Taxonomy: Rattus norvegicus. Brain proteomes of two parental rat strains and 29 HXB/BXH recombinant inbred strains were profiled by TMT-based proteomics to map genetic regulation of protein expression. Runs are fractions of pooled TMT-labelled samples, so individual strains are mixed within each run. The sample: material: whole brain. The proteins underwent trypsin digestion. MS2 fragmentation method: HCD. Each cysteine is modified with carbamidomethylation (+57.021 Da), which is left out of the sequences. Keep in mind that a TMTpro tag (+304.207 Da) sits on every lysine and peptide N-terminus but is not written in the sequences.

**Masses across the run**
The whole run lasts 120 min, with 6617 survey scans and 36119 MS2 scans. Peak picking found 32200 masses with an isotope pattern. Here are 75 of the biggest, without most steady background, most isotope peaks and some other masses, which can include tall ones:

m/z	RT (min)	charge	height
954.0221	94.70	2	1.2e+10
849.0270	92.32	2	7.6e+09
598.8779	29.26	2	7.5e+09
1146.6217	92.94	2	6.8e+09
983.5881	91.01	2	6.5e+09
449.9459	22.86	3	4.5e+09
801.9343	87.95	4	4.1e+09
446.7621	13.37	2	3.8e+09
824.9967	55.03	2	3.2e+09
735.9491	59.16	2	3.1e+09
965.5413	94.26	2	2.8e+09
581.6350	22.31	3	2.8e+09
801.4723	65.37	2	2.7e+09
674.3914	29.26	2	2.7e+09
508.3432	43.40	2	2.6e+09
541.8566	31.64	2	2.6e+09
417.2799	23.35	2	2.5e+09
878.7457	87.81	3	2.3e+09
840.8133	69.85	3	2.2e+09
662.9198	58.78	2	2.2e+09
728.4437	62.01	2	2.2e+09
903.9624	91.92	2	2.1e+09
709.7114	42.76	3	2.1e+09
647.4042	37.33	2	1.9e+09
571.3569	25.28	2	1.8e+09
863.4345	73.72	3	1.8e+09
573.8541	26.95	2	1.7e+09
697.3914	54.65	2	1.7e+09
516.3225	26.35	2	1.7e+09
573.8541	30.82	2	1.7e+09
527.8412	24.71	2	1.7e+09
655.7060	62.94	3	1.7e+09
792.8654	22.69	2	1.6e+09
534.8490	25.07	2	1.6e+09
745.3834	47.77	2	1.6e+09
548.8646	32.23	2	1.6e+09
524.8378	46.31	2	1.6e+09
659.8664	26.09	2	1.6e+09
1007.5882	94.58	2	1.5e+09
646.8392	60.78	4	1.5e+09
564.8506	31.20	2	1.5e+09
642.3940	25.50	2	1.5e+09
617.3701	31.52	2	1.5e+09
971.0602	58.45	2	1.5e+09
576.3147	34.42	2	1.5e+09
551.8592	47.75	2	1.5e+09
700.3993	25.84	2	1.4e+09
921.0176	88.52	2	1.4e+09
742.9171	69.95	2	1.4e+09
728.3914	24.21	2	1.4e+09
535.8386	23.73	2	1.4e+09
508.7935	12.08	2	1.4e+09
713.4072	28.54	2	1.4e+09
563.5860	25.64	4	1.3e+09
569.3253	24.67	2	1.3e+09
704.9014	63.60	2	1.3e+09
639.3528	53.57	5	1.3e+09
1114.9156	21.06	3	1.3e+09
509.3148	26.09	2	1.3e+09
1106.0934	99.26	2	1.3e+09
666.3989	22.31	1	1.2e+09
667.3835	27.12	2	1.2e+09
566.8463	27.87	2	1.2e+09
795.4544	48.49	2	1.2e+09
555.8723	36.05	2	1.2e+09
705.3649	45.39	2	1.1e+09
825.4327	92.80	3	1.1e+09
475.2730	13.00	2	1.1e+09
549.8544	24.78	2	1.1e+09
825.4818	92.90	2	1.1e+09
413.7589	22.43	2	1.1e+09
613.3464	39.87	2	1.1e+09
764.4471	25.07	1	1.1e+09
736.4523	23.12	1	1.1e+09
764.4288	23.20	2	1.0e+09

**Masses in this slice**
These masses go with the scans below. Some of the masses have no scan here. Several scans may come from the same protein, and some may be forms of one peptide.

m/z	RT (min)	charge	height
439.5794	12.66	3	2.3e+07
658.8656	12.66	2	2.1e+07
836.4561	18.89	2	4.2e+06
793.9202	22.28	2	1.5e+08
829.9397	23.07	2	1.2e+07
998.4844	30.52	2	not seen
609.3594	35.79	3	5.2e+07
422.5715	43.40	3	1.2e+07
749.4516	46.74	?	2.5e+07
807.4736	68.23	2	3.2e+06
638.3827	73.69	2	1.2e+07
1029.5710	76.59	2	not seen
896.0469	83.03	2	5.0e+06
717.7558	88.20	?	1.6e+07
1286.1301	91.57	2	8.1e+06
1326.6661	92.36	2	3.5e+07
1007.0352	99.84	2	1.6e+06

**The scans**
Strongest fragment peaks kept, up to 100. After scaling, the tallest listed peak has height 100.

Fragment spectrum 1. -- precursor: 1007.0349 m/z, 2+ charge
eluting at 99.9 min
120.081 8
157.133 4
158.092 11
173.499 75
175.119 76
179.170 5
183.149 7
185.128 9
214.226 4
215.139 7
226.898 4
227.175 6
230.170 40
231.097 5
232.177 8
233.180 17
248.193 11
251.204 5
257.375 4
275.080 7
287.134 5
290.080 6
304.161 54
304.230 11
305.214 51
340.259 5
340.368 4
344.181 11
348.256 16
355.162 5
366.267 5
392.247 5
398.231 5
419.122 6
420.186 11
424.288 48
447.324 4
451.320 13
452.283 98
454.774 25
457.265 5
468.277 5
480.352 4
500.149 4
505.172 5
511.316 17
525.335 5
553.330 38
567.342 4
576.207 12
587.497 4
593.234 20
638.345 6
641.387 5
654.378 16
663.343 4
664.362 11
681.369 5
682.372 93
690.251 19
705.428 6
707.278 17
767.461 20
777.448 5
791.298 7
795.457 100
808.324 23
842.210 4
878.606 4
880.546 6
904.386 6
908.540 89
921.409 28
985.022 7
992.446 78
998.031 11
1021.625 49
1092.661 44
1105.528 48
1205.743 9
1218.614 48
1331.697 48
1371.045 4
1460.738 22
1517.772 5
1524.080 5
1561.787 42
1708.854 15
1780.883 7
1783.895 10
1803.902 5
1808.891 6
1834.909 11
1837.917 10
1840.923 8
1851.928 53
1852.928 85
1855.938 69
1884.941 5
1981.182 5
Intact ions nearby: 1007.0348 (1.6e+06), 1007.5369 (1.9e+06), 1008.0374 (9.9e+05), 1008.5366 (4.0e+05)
Possible identities:
1. FTELLLAITNCEER, probability 99%
Protein: Ubiquitin carboxyl-terminal hydrolase CYLD (Cyld, Q66H62)
Fragment matches:
y1+	175.119
y2+	304.161
y4+	593.234
y5+	707.278
y6+	808.324
y7+	921.409
y8+	992.446
y9+	1105.528
y10+	1218.614
y11+	1331.697
y12+	1460.738
y13+	1561.787
b1+	452.283
b2+	553.330
b3+	682.372
b4+	795.457
b5+	908.540
b6+	1021.625
b7+	1092.661
b8+	1205.743
y1-NH3+	158.092
y2-NH3+	287.134
y4-NH3+	576.207
y5-NH3+	690.251
y6-NH3+	791.298
y7-NH3+	904.386
b3-H2O+	664.362
b4-H2O+	777.448
a1+	424.288
a2+	525.335
a3+	654.378
a4+	767.461
a5+	880.546
precursor-H2O++	998.031
internal-LA-CO	157.133
internal-LA	185.128
internal-IT	215.139
internal-LL	227.175
internal-TE	231.097
internal-NC	275.080
internal-CE	290.080
internal-LLL	340.259
internal-TEL	344.181
internal-CEE	419.122
internal-TELL	457.265
internal-TNCE	505.172
Imm-F	120.081
cleaved tag	305.214

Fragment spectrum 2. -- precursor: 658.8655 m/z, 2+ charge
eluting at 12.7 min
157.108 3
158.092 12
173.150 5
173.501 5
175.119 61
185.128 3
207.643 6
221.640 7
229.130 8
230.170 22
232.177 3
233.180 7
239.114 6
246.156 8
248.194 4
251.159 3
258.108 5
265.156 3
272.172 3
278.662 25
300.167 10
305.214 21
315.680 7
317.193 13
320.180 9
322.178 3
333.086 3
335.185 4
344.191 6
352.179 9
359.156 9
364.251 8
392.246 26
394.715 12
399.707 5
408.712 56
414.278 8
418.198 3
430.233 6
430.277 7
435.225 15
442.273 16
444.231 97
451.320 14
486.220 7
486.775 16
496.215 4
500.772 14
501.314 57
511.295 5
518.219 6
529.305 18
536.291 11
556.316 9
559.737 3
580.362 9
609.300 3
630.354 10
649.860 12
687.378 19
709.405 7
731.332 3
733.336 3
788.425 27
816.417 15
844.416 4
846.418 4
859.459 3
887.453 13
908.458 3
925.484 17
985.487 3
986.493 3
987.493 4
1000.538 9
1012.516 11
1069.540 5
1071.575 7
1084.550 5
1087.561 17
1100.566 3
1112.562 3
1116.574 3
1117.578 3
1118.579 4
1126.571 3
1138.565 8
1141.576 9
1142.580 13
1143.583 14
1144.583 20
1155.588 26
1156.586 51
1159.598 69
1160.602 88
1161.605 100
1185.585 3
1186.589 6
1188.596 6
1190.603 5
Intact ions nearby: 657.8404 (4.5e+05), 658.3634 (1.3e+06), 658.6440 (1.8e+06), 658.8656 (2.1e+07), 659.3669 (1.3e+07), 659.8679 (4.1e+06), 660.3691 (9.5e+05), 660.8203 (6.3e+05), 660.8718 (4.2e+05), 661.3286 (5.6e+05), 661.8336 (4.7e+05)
Possible identities:
1. SHTGEAIAAR, probability 99%
Protein: Bcl2-like 13 (Bcl2l13, A0A8I6ABQ2)
Fragment matches:
y1+	175.119
y2+	246.156
y3+	317.193
y4+	430.277
y5+	501.314
y5++	251.159
y6++	315.680
y7++	344.191
y8+	788.425
y8++	394.715
y9+	925.484
b1+	392.246
b2+	529.305
b3+	630.354
b4+	687.378
b5+	816.417
b5++	408.712
b6+	887.453
b6++	444.231
b7+	1000.538
b7++	500.772
b8+	1071.575
b8++	536.291
y1-H2O+	157.108
y1-NH3+	158.092
y2-NH3+	229.130
y3-NH3+	300.167
y7-H2O++	335.185
y9-NH3+	908.458
b2-H2O+	511.295
b5-H2O++	399.707
b6-H2O++	435.225
a1+	364.251
a6+	859.459
precursor-H2O++	649.860
internal-AI	185.128
internal-HT	239.114
internal-GEA	258.108
internal-TGEA	359.156
cleaved tag	305.214

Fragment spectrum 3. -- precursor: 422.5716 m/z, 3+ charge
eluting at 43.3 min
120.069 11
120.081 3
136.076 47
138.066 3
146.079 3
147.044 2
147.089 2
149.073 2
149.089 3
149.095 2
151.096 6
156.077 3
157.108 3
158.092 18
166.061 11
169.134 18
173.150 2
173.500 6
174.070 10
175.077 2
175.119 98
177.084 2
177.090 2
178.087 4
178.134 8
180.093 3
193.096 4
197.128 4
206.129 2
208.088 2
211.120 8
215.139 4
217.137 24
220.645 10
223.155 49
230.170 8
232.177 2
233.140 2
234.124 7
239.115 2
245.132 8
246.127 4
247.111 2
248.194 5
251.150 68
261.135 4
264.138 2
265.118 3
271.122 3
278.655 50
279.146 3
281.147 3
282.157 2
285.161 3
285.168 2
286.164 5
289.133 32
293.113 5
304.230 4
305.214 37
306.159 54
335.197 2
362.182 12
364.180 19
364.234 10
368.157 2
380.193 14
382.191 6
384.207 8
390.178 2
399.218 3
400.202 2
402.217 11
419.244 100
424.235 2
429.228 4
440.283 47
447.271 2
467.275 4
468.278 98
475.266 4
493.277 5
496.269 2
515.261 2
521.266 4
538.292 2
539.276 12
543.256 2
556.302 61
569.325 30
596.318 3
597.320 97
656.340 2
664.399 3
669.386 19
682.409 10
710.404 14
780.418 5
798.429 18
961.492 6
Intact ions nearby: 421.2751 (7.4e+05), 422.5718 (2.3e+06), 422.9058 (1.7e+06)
Possible identities:
1. YEIHLMR, probability 99%
Protein: Neural cell adhesion molecule L1 (L1cam, Q05695)
Fragment matches:
y1+	175.119
y2+	306.159
y3+	419.244
y4+	556.302
y4++	278.655
y5+	669.386
y5++	335.197
y6+	798.429
b1+	468.278
b2+	597.320
b3+	710.404
b4++	424.235
y1-H2O+	157.108
y1-NH3+	158.092
y2-NH3+	289.133
y3-NH3+	402.217
y4-H2O+	538.292
y4-NH3+	539.276
y6-H2O+	780.418
a1+	440.283
a2+	569.325
a3+	682.409
internal-LM-CO	217.137
internal-IH-CO	223.155
internal-LM	245.132
internal-IH	251.150
internal-EIH-H2O	362.182
internal-IHL	364.234
internal-EIH	380.193
internal-HLM	382.191
internal-EIHL	493.277
Imm-Y	136.076
cleaved tag	305.214

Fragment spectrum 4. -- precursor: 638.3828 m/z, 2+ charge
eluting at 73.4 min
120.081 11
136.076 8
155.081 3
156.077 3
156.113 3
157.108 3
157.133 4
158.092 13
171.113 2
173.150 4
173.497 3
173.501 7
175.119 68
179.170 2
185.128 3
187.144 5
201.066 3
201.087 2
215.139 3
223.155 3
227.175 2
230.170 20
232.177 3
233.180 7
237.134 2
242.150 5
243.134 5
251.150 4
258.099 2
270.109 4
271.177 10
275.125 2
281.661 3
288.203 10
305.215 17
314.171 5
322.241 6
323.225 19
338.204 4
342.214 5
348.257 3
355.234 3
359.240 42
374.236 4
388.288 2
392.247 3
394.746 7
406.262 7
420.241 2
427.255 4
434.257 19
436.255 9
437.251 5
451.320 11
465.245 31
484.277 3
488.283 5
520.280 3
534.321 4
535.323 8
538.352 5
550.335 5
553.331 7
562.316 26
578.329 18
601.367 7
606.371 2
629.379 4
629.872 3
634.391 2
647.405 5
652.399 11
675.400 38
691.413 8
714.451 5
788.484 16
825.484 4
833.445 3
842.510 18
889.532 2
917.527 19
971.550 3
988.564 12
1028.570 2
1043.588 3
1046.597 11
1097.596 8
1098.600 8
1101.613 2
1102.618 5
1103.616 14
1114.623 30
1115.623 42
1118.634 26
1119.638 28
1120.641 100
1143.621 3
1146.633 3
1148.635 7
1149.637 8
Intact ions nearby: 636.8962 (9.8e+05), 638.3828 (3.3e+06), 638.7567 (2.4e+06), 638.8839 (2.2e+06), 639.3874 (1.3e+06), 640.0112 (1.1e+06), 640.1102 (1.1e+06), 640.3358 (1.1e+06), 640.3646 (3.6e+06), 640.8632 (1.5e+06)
Possible identities:
1. EQLLEALR, probability 99%
Protein: U8 snoRNA-decapping enzyme (Nudt16, G3V7P6)
Fragment matches:
y1+	175.119
y2+	288.203
y3+	359.240
y4+	488.283
y5+	601.367
y6+	714.451
y7+	842.510
b1+	434.257
b2+	562.316
b3+	675.400
b4+	788.484
b5+	917.527
b6+	988.564
y1-H2O+	157.108
y1-NH3+	158.092
y2-NH3+	271.177
y3-NH3+	342.214
y7-NH3+	825.484
a1+	406.262
a2+	534.321
a3+	647.405
a5+	889.532
precursor-H2O++	629.379
precursor-NH3++	629.872
internal-LEA	314.171
internal-QLL	355.234
internal-LLEA	427.255
internal-QLLE	484.277
cleaved tag	305.215

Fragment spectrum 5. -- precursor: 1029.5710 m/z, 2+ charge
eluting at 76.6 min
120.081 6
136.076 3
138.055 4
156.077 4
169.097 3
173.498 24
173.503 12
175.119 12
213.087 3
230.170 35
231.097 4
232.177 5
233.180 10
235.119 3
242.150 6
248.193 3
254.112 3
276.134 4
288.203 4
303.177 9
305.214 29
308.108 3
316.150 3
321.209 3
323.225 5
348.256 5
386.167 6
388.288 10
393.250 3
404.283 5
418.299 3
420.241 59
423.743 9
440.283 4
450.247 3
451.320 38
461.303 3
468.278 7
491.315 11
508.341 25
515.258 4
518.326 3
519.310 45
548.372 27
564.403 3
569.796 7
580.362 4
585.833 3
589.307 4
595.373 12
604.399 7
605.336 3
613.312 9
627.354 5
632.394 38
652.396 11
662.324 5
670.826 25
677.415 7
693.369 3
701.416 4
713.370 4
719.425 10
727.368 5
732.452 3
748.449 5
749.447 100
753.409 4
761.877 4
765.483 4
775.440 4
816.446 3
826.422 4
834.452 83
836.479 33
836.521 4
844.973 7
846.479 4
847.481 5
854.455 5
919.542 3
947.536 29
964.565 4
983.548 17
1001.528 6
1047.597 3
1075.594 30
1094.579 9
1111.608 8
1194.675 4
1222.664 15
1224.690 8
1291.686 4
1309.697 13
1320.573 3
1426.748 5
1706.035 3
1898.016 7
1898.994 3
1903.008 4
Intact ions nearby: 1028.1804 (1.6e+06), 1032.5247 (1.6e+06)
Possible identities:
1. DVISDIQFSPGSGK, probability 99%
Protein: Echinoderm microtubule-associated protein-like 5 (Eml5, Q6ED65)
Fragment matches:
y1+	451.320
y2+	508.341
y3+	595.373
y4+	652.396
y5+	749.447
y6+	836.479
y7+	983.548
y8+	1111.608
y9+	1224.690
y11+	1426.748
b1+	420.241
b2+	519.310
b3+	632.394
b4+	719.425
b5+	834.452
b6+	947.536
b7+	1075.594
b8+	1222.664
b9+	1309.697
y8-NH3+	1094.579
b4-H2O+	701.416
b5-H2O+	816.446
b9-H2O+	1291.686
a2+	491.315
a3+	604.399
a6+	919.542
a7+	1047.597
a8+	1194.675
internal-IQ	242.150
internal-QF	276.134
internal-ISD	316.150
Imm-F	120.081
cleaved tag	305.214

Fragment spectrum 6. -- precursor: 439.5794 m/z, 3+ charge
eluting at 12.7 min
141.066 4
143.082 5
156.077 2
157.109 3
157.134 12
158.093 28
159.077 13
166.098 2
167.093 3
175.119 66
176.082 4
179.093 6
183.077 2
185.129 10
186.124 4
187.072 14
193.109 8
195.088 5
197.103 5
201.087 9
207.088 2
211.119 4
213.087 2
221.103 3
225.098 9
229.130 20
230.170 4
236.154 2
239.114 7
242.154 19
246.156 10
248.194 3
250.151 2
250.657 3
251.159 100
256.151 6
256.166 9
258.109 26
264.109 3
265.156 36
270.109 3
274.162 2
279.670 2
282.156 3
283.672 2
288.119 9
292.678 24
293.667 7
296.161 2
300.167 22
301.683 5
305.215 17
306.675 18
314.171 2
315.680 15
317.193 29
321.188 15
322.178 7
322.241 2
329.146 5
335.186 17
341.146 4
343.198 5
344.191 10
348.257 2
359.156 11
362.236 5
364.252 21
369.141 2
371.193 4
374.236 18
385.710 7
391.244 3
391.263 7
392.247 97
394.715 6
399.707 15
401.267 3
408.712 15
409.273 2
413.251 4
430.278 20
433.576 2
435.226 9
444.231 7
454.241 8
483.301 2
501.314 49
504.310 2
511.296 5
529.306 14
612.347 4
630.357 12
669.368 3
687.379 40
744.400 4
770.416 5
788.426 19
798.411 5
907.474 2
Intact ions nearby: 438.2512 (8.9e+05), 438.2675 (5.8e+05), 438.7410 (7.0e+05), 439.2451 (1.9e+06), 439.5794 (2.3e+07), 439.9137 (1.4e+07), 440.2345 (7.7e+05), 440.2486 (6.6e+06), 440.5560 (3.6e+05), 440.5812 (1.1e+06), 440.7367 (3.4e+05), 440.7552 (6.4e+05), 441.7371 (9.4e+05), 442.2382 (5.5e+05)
Same neutral mass as scan 2, in a different charge state and at about the same time. Recurring here: that scan's y1+, y2+, y3+, y4+, y5+, y5++, y8+ and y8++.
Possible identities:
1. SHTGEAIAAR, probability 99%
Protein: Bcl2-like 13 (Bcl2l13, A0A8I6ABQ2)
Fragment matches:
y1+	175.119
y2+	246.156
y3+	317.193
y4+	430.278
y5+	501.314
y5++	251.159
y8+	788.426
y8++	394.715
b1+	392.247
b2+	529.306
b2++	265.156
b3+	630.357
b3++	315.680
b4+	687.379
b4++	344.191
b5++	408.712
b6++	444.231
y1-H2O+	157.109
y1-NH3+	158.093
y2-NH3+	229.130
y3-NH3+	300.167
y4-NH3+	413.251
y8-H2O+	770.416
y8-H2O++	385.710
y9-H2O+	907.474
y9-H2O++	454.241
b2-H2O+	511.296
b2-H2O++	256.151
b3-H2O+	612.347
b3-H2O++	306.675
b4-H2O+	669.368
b4-H2O++	335.186
b5-H2O+	798.411
b5-H2O++	399.707
b6-H2O++	435.226
a1+	364.252
precursor-H2O+++	433.576
internal-TG-H2O	141.066
internal-AA	143.082
internal-AI-CO	157.134
internal-TG	159.077
internal-EA-H2O	183.077
internal-AI	185.129
internal-GE	187.072
internal-EA	201.087
internal-HT-CO	211.119
internal-HT-H2O	221.103
internal-HT	239.114
internal-AIA	256.166
internal-GEA	258.109
internal-TGE-H2O	270.109
internal-TGE	288.119
internal-EAI-H2O	296.161
internal-EAI	314.171
internal-TGEA	359.156
internal-GEAI	371.193
cleaved tag	305.215

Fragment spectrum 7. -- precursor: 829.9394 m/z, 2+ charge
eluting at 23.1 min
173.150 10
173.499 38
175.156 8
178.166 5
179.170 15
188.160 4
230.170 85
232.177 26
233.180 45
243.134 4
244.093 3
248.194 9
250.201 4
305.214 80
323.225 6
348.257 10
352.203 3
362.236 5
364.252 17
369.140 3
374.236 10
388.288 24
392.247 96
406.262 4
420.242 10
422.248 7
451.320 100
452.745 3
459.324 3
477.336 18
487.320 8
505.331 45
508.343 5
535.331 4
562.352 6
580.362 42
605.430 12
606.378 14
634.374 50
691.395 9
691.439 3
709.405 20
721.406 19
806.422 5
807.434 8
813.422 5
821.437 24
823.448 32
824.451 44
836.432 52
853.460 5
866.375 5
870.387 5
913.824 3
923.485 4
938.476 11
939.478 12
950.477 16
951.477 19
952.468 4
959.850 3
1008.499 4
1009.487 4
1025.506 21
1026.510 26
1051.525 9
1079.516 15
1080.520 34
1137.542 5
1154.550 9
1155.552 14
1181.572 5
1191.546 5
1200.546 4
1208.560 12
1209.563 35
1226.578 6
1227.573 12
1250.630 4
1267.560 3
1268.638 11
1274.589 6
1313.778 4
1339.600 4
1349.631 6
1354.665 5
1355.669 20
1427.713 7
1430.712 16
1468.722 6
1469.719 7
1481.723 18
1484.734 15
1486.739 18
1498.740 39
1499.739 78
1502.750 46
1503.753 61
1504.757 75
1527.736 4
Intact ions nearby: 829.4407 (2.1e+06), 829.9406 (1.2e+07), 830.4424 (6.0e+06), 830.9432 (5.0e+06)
Possible identities:
1. SLESDNEEK, probability 99%
Protein: Neural cell adhesion molecule L1 (L1cam, Q05695)
Fragment matches:
y1+	451.320
y2+	580.362
y3+	709.405
y4+	823.448
y5+	938.476
y6+	1025.506
y7+	1154.550
b1+	392.247
b2+	505.331
b3+	634.374
b4+	721.406
b5+	836.432
b6+	950.477
b7+	1079.516
b8+	1208.560
y2-H2O+	562.352
y3-H2O+	691.395
y4-NH3+	806.422
b2-H2O+	487.320
a1+	364.252
a2+	477.336
a3+	606.378
a7+	1051.525
cleaved tag	305.214
y5+ iso1	939.478
y6+ iso1	1026.510

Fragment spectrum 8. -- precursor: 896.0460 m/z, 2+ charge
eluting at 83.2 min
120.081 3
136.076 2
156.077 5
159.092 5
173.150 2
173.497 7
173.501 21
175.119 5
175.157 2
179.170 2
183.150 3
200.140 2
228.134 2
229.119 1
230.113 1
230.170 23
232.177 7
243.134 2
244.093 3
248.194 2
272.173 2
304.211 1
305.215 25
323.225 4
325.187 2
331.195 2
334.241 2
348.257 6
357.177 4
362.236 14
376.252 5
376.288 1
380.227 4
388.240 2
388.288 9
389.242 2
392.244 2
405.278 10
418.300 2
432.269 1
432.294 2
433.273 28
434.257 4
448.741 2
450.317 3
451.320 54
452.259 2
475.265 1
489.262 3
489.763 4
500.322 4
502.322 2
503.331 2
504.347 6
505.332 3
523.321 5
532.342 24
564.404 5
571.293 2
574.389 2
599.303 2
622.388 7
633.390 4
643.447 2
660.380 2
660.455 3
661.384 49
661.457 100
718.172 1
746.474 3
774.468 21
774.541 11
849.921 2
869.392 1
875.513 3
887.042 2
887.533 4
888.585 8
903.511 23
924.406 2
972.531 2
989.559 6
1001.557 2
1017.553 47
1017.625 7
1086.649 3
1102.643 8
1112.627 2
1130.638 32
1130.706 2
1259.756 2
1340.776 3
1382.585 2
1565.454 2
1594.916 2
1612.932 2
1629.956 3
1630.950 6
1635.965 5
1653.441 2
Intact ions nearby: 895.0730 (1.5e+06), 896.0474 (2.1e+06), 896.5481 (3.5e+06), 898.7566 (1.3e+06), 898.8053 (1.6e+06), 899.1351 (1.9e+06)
Possible identities:
1. GAVELENLPLK, probability 99%
Protein: Vacuolar protein sorting 13 homolog D (Vps13d, A0A8I6GHP9)
Fragment matches:
y1+	451.320
y2+	564.404
y3+	661.457
y4+	774.541
y5+	888.585
y6+	1017.625
y7+	1130.706
y8+	1259.756
b1+	362.236
b2+	433.273
b3+	532.342
b4+	661.384
b5+	774.468
b6+	903.511
b7+	1017.553
b8+	1130.638
b10+	1340.776
y3-H2O+	643.447
b8-H2O+	1112.627
a1+	334.241
a2+	405.278
a3+	504.347
a4+	633.390
a5+	746.474
a6+	875.513
a7+	989.559
a8+	1102.643
precursor-H2O++	887.042
precursor-NH3++	887.533
internal-NL-CO	200.140
internal-NL	228.134
internal-VE	229.119
internal-EL	243.134
internal-EN	244.093
internal-NLP	325.187
internal-LEN	357.177
cleaved tag	305.215

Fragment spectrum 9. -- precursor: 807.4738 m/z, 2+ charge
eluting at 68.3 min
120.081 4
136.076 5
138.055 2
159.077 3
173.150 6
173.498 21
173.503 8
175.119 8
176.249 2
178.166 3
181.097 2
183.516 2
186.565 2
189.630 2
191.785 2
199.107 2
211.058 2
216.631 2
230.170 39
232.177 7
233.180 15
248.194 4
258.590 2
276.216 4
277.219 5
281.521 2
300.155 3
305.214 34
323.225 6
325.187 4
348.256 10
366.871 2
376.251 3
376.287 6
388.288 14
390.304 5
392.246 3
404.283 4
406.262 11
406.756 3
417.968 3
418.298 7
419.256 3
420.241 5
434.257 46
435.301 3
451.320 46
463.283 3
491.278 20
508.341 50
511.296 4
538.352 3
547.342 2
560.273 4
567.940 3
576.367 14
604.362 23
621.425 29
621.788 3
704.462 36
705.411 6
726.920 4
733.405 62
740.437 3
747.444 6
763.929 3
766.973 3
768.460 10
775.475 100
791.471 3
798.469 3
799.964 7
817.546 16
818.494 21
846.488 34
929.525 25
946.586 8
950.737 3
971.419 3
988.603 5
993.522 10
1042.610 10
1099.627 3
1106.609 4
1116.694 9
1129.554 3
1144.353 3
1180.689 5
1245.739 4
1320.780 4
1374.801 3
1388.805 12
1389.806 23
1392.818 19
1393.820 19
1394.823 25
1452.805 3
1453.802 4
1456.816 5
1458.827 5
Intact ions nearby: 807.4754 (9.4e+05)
Possible identities:
1. EGLEIM[Oxidation]IGK, probability 99%
Protein: Ubiquitin carboxyl-terminal hydrolase CYLD (Cyld, Q66H62)
Fragment matches:
y1+	451.320
y2+	508.341
y3+	621.425
y4+	768.460
y8+	1180.689
b1+	434.257
b2+	491.278
b3+	604.362
b4+	733.405
b5+	846.488
b6+	993.522
b7+	1106.609
y4-CH4SO+	704.462
y5-CH4SO+	817.546
y6-CH4SO+	946.586
y8-CH4SO+	1116.694
b6-CH4SO+	929.525
b7-CH4SO+	1042.610
b8-CH4SO+	1099.627
a1+	406.262
a2+	463.283
a3+	576.367
a4+	705.411
a5+	818.494
precursor-CH4SO++	775.475
precursor-H2O++	798.469
internal-GLE	300.155
cleaved tag	305.214

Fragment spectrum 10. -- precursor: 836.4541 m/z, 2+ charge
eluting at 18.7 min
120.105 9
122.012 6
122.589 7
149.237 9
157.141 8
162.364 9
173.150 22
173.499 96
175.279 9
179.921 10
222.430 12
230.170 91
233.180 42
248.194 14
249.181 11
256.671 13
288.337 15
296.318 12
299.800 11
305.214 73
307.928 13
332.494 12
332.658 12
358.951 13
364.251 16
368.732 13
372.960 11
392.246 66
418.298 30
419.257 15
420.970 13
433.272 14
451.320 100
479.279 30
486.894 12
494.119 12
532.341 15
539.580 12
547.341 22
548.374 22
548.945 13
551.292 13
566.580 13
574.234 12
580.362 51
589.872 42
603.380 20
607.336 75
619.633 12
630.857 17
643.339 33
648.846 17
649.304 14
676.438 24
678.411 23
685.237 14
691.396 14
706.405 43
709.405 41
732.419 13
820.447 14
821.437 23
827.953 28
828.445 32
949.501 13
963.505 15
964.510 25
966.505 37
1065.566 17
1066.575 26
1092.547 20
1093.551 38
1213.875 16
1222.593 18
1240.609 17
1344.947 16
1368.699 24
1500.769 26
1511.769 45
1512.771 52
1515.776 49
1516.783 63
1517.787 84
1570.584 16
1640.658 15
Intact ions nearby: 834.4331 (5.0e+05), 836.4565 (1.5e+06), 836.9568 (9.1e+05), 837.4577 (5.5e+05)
Possible identities:
1. SSQVEQEEK, probability 99%
Protein: Neuropilin and tolloid-like protein 2 (Neto2, C6K2K4)
Fragment matches:
y1+	451.320
y2+	580.362
y3+	709.405
y5+	966.505
y6+	1065.566
b1+	392.246
b2+	479.279
b3+	607.336
b4+	706.405
b6+	963.505
b7+	1092.547
y3-H2O+	691.396
a1+	364.251
a4+	678.411
cleaved tag	305.214

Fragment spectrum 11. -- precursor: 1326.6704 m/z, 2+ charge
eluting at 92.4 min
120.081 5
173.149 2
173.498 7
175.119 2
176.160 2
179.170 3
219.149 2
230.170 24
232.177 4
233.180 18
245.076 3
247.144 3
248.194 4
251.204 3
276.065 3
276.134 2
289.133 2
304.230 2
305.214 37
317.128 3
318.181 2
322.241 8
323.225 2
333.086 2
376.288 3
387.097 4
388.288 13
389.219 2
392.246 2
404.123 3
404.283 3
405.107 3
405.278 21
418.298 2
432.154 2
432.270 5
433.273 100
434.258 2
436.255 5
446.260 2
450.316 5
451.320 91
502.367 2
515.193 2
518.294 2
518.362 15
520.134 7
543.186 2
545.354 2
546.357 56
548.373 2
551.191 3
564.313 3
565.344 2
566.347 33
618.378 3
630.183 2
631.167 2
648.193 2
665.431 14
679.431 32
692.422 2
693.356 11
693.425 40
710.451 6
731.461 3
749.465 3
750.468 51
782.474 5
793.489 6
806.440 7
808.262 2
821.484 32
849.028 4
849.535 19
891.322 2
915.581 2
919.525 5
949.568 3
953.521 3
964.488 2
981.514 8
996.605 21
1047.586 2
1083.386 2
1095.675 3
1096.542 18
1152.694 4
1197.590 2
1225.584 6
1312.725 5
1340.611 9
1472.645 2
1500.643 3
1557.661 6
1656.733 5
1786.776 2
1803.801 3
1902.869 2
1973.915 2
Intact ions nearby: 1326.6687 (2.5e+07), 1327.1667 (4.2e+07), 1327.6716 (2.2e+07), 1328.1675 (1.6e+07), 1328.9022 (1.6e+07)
Possible identities:
1. QLFQCDEDCGVFVALDK, probability 99%
Protein: Ubiquitin carboxyl-terminal hydrolase CYLD (Cyld, Q66H62)
Fragment matches:
y1+	451.320
y2+	566.347
y3+	679.431
y4+	750.468
y5+	849.535
y6+	996.605
y7+	1095.675
y8+	1152.694
y9+	1312.725
b1+	433.273
b2+	546.357
b3+	693.425
b4+	821.484
b5+	981.514
b6+	1096.542
b7+	1225.584
b8+	1340.611
b9+	1500.643
b10+	1557.661
b11+	1656.733
b12+	1803.801
b13+	1902.869
b14+	1973.915
b5-NH3+	964.488
b12-NH3+	1786.776
a1+	405.278
a2+	518.362
a3+	665.431
a4+	793.489
a5+	953.521
a7+	1197.590
a9+	1472.645
internal-VF-CO	219.149
internal-DE	245.076
internal-VF	247.144
internal-CD	276.065
internal-FQ	276.134
internal-CGV	317.128
internal-FVA	318.181
internal-DCG	333.086
internal-CDE-H2O	387.097
internal-LFQ	389.219
internal-QCD	404.123
internal-CDE	405.107
internal-DCGV	432.154
internal-CDED	520.134
internal-FQCD	551.191
Imm-F	120.081
cleaved tag	305.214

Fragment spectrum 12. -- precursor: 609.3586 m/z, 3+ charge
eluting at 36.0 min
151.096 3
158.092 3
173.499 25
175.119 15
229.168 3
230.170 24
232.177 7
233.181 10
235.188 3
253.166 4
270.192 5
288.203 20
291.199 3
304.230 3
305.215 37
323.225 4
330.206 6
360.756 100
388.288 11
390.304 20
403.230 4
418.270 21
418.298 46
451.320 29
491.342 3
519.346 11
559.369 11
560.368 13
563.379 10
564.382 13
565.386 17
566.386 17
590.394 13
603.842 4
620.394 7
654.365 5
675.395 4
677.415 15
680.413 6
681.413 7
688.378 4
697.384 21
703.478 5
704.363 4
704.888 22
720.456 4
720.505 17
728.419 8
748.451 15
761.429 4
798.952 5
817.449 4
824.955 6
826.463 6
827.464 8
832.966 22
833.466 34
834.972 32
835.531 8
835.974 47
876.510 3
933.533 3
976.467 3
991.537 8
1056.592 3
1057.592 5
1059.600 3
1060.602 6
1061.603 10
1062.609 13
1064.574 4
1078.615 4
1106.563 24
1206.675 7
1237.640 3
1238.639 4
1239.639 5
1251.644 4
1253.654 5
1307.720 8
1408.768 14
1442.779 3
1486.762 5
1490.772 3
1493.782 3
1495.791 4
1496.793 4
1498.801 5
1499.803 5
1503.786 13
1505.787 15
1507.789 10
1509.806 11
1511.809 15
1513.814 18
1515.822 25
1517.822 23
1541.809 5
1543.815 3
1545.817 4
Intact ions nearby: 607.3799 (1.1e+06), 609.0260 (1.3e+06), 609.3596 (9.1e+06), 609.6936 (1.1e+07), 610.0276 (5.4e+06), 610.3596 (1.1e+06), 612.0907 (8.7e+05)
Possible identities:
1. ITTGAQDDLRK, probability 99%
Protein: AFG3 like matrix AAA peptidase subunit 2 (Afg3l2, F1LN92)
Fragment matches:
y1+	451.320
y3+	720.505
y3++	360.756
y4+	835.531
y4++	418.270
y6+	1078.615
y8+	1206.675
y8++	603.842
y9+	1307.720
y9++	654.365
y10+	1408.768
y10++	704.888
b1+	418.298
b2+	519.346
b3+	620.394
b4+	677.415
b5+	748.451
b6+	876.510
b7+	991.537
b8+	1106.563
b10++	688.378
y2-NH3+	590.394
y3-NH3+	703.478
y5-NH3+	933.533
y6-H2O+	1060.602
a1+	390.304
a5+	720.456
cleaved tag	305.215

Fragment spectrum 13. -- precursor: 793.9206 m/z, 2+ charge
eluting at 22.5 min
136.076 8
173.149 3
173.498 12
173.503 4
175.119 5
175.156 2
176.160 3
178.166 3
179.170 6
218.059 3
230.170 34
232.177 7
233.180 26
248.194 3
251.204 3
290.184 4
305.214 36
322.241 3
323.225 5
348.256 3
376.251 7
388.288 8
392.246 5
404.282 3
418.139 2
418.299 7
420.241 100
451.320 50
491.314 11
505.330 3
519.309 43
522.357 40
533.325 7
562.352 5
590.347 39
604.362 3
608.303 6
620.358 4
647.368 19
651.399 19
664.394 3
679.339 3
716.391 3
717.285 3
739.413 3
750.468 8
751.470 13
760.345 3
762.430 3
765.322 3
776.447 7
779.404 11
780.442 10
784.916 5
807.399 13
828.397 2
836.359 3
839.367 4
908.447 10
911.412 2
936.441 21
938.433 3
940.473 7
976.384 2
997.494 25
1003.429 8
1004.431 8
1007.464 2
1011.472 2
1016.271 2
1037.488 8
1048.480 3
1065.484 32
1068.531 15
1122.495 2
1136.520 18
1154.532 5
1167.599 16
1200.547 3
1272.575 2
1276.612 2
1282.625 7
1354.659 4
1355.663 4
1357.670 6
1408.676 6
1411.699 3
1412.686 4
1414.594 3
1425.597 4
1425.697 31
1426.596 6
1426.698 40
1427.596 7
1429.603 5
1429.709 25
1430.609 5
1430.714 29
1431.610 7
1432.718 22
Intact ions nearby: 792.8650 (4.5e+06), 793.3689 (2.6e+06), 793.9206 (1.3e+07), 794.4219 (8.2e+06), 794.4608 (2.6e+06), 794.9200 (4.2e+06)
Possible identities:
1. DVAGCEEAK, probability 99%
Protein: AFG3 like matrix AAA peptidase subunit 2 (Afg3l2, F1LN92)
Fragment matches:
y1+	451.320
y2+	522.357
y3+	651.399
y4+	780.442
y5+	940.473
y6+	997.494
y7+	1068.531
y8+	1167.599
b1+	420.241
b2+	519.309
b3+	590.347
b4+	647.368
b5+	807.399
b6+	936.441
b7+	1065.484
b8+	1136.520
y2-NH3+	505.330
y4-H2O+	762.430
a1+	392.246
a2+	491.314
a3+	562.352
a5+	779.404
a6+	908.447
a7+	1037.488
precursor-H2O++	784.916
internal-GC	218.059
internal-AGCE	418.139
cleaved tag	305.214

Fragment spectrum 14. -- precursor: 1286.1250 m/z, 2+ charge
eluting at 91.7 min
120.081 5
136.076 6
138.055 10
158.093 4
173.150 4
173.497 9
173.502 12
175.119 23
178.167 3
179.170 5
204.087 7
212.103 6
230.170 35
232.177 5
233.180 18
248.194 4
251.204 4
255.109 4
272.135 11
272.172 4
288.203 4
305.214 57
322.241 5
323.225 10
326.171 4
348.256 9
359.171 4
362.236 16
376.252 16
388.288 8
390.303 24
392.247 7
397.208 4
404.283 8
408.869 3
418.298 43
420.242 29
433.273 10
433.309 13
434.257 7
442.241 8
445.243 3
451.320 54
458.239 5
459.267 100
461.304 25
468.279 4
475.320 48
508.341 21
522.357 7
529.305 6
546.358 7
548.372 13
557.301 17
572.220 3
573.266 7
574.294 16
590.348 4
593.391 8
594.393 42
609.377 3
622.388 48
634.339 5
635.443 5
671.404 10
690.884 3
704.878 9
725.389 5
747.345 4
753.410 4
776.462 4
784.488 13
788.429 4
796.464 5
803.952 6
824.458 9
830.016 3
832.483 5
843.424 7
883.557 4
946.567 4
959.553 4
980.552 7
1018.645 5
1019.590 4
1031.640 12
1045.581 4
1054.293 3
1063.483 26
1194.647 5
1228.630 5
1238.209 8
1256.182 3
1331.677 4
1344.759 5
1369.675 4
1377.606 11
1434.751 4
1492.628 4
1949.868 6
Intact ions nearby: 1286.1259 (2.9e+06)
Possible identities:
1. LGFPGGFVDAQDSCLEDGLNR, probability 99%
Protein: U8 snoRNA-decapping enzyme (Nudt16, G3V7P6)
Fragment matches:
y1+	175.119
y4+	459.267
y5+	574.294
y9+	1063.483
y12+	1377.606
y13+	1492.628
y18+	1949.868
b1+	418.298
b2+	475.320
b3+	622.388
b5+	776.462
b7+	980.552
b9+	1194.647
y1-NH3+	158.093
y2-NH3+	272.135
y4-NH3+	442.241
a1+	390.303
a3+	594.393
internal-PGG	212.103
internal-GFPG	359.171
internal-PGGFV	458.239
internal-PGGFVD	573.266
Imm-F	120.081
cleaved tag	305.214

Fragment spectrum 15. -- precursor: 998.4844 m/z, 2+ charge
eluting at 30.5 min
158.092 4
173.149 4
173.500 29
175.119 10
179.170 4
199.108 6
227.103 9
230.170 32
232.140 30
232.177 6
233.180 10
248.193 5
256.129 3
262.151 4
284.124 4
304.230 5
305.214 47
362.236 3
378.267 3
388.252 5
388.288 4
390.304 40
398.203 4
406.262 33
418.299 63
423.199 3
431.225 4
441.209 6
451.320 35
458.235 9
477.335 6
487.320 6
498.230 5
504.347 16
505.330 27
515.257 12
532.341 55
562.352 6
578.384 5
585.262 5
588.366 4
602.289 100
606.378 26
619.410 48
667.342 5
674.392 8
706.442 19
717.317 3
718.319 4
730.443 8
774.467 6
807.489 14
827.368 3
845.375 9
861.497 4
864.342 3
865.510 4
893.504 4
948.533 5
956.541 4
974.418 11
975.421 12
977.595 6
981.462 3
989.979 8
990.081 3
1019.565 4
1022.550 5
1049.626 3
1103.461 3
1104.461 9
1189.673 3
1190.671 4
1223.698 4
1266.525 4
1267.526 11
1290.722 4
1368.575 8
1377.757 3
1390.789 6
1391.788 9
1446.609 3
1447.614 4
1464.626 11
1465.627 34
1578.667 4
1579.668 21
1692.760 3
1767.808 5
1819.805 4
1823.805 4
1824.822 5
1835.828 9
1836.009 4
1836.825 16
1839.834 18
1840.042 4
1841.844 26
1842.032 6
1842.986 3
Possible identities:
1. LNPTYEEQDSGPEGR, probability 99%
Protein: SH2 domain containing 5 (Sh2d5, A0A096MJD8)
Fragment matches:
y1+	175.119
y2+	232.140
y4+	458.235
y5+	515.257
y6+	602.289
y7+	717.317
y8+	845.375
y9+	974.418
y10+	1103.461
y11+	1266.525
y13+	1464.626
y14+	1578.667
b1+	418.299
b2+	532.341
b4+	730.443
b5+	893.504
b6+	1022.550
y1-NH3+	158.092
y4-NH3+	441.209
y5-NH3+	498.230
y6-NH3+	585.262
y8-H2O+	827.368
y13-H2O+	1446.609
a1+	390.304
a2+	504.347
a5+	865.510
internal-GPE	284.124
cleaved tag	305.214
y9+ iso1	975.421
y13-H2O+ iso1	1447.614

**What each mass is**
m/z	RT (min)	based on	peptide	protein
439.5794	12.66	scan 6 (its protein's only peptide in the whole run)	SHTGEAIAAR	Bcl2l13 (rests on one peptide)
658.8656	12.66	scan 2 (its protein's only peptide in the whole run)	SHTGEAIAAR	Bcl2l13 (rests on one peptide)
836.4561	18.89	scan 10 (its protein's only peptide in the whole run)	SSQVEQEEK	Neto2 (rests on one peptide)
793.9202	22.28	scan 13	DVAGCEEAK	Afg3l2
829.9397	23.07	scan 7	SLESDNEEK	L1cam
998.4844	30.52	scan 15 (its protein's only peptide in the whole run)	LNPTYEEQDSGPEGR	Sh2d5 (rests on one peptide)
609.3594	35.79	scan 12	ITTGAQDDLRK	Afg3l2
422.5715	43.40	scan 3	YEIHLMR	L1cam
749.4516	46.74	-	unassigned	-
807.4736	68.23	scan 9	EGLEIM[Oxidation]IGK	Cyld
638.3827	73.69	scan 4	EQLLEALR	Nudt16
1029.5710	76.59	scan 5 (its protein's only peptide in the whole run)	DVISDIQFSPGSGK	Eml5 (rests on one peptide)
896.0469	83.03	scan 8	GAVELENLPLK	Vps13d
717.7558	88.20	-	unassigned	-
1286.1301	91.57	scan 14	LGFPGGFVDAQDSCLEDGLNR	Nudt16
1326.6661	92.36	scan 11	QLFQCDEDCGVFVALDK	Cyld
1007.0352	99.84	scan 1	FTELLLAITNCEER	Cyld

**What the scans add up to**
- Scans 1, 9 and 11: 3 peptides of Ubiquitin carboxyl-terminal hydrolase CYLD (Cyld, Q66H62). These scans cover residues 96-109, 185-201 and 579-587 of its 953 residues.
- Scans 3 and 7: 2 peptides of Neural cell adhesion molecule L1 (L1cam, Q05695). These scans cover residues 1087-1093 and 1180-1188 of its 1259 residues.
- Scans 4 and 14: 2 peptides of U8 snoRNA-decapping enzyme (Nudt16, G3V7P6). These scans cover residues 78-98 and 192-199 of its 218 residues.
- Scans 12 and 13: 2 peptides of AFG3 like matrix AAA peptidase subunit 2 (Afg3l2, F1LN92). These scans cover residues 308-316 and 641-651 of its 802 residues.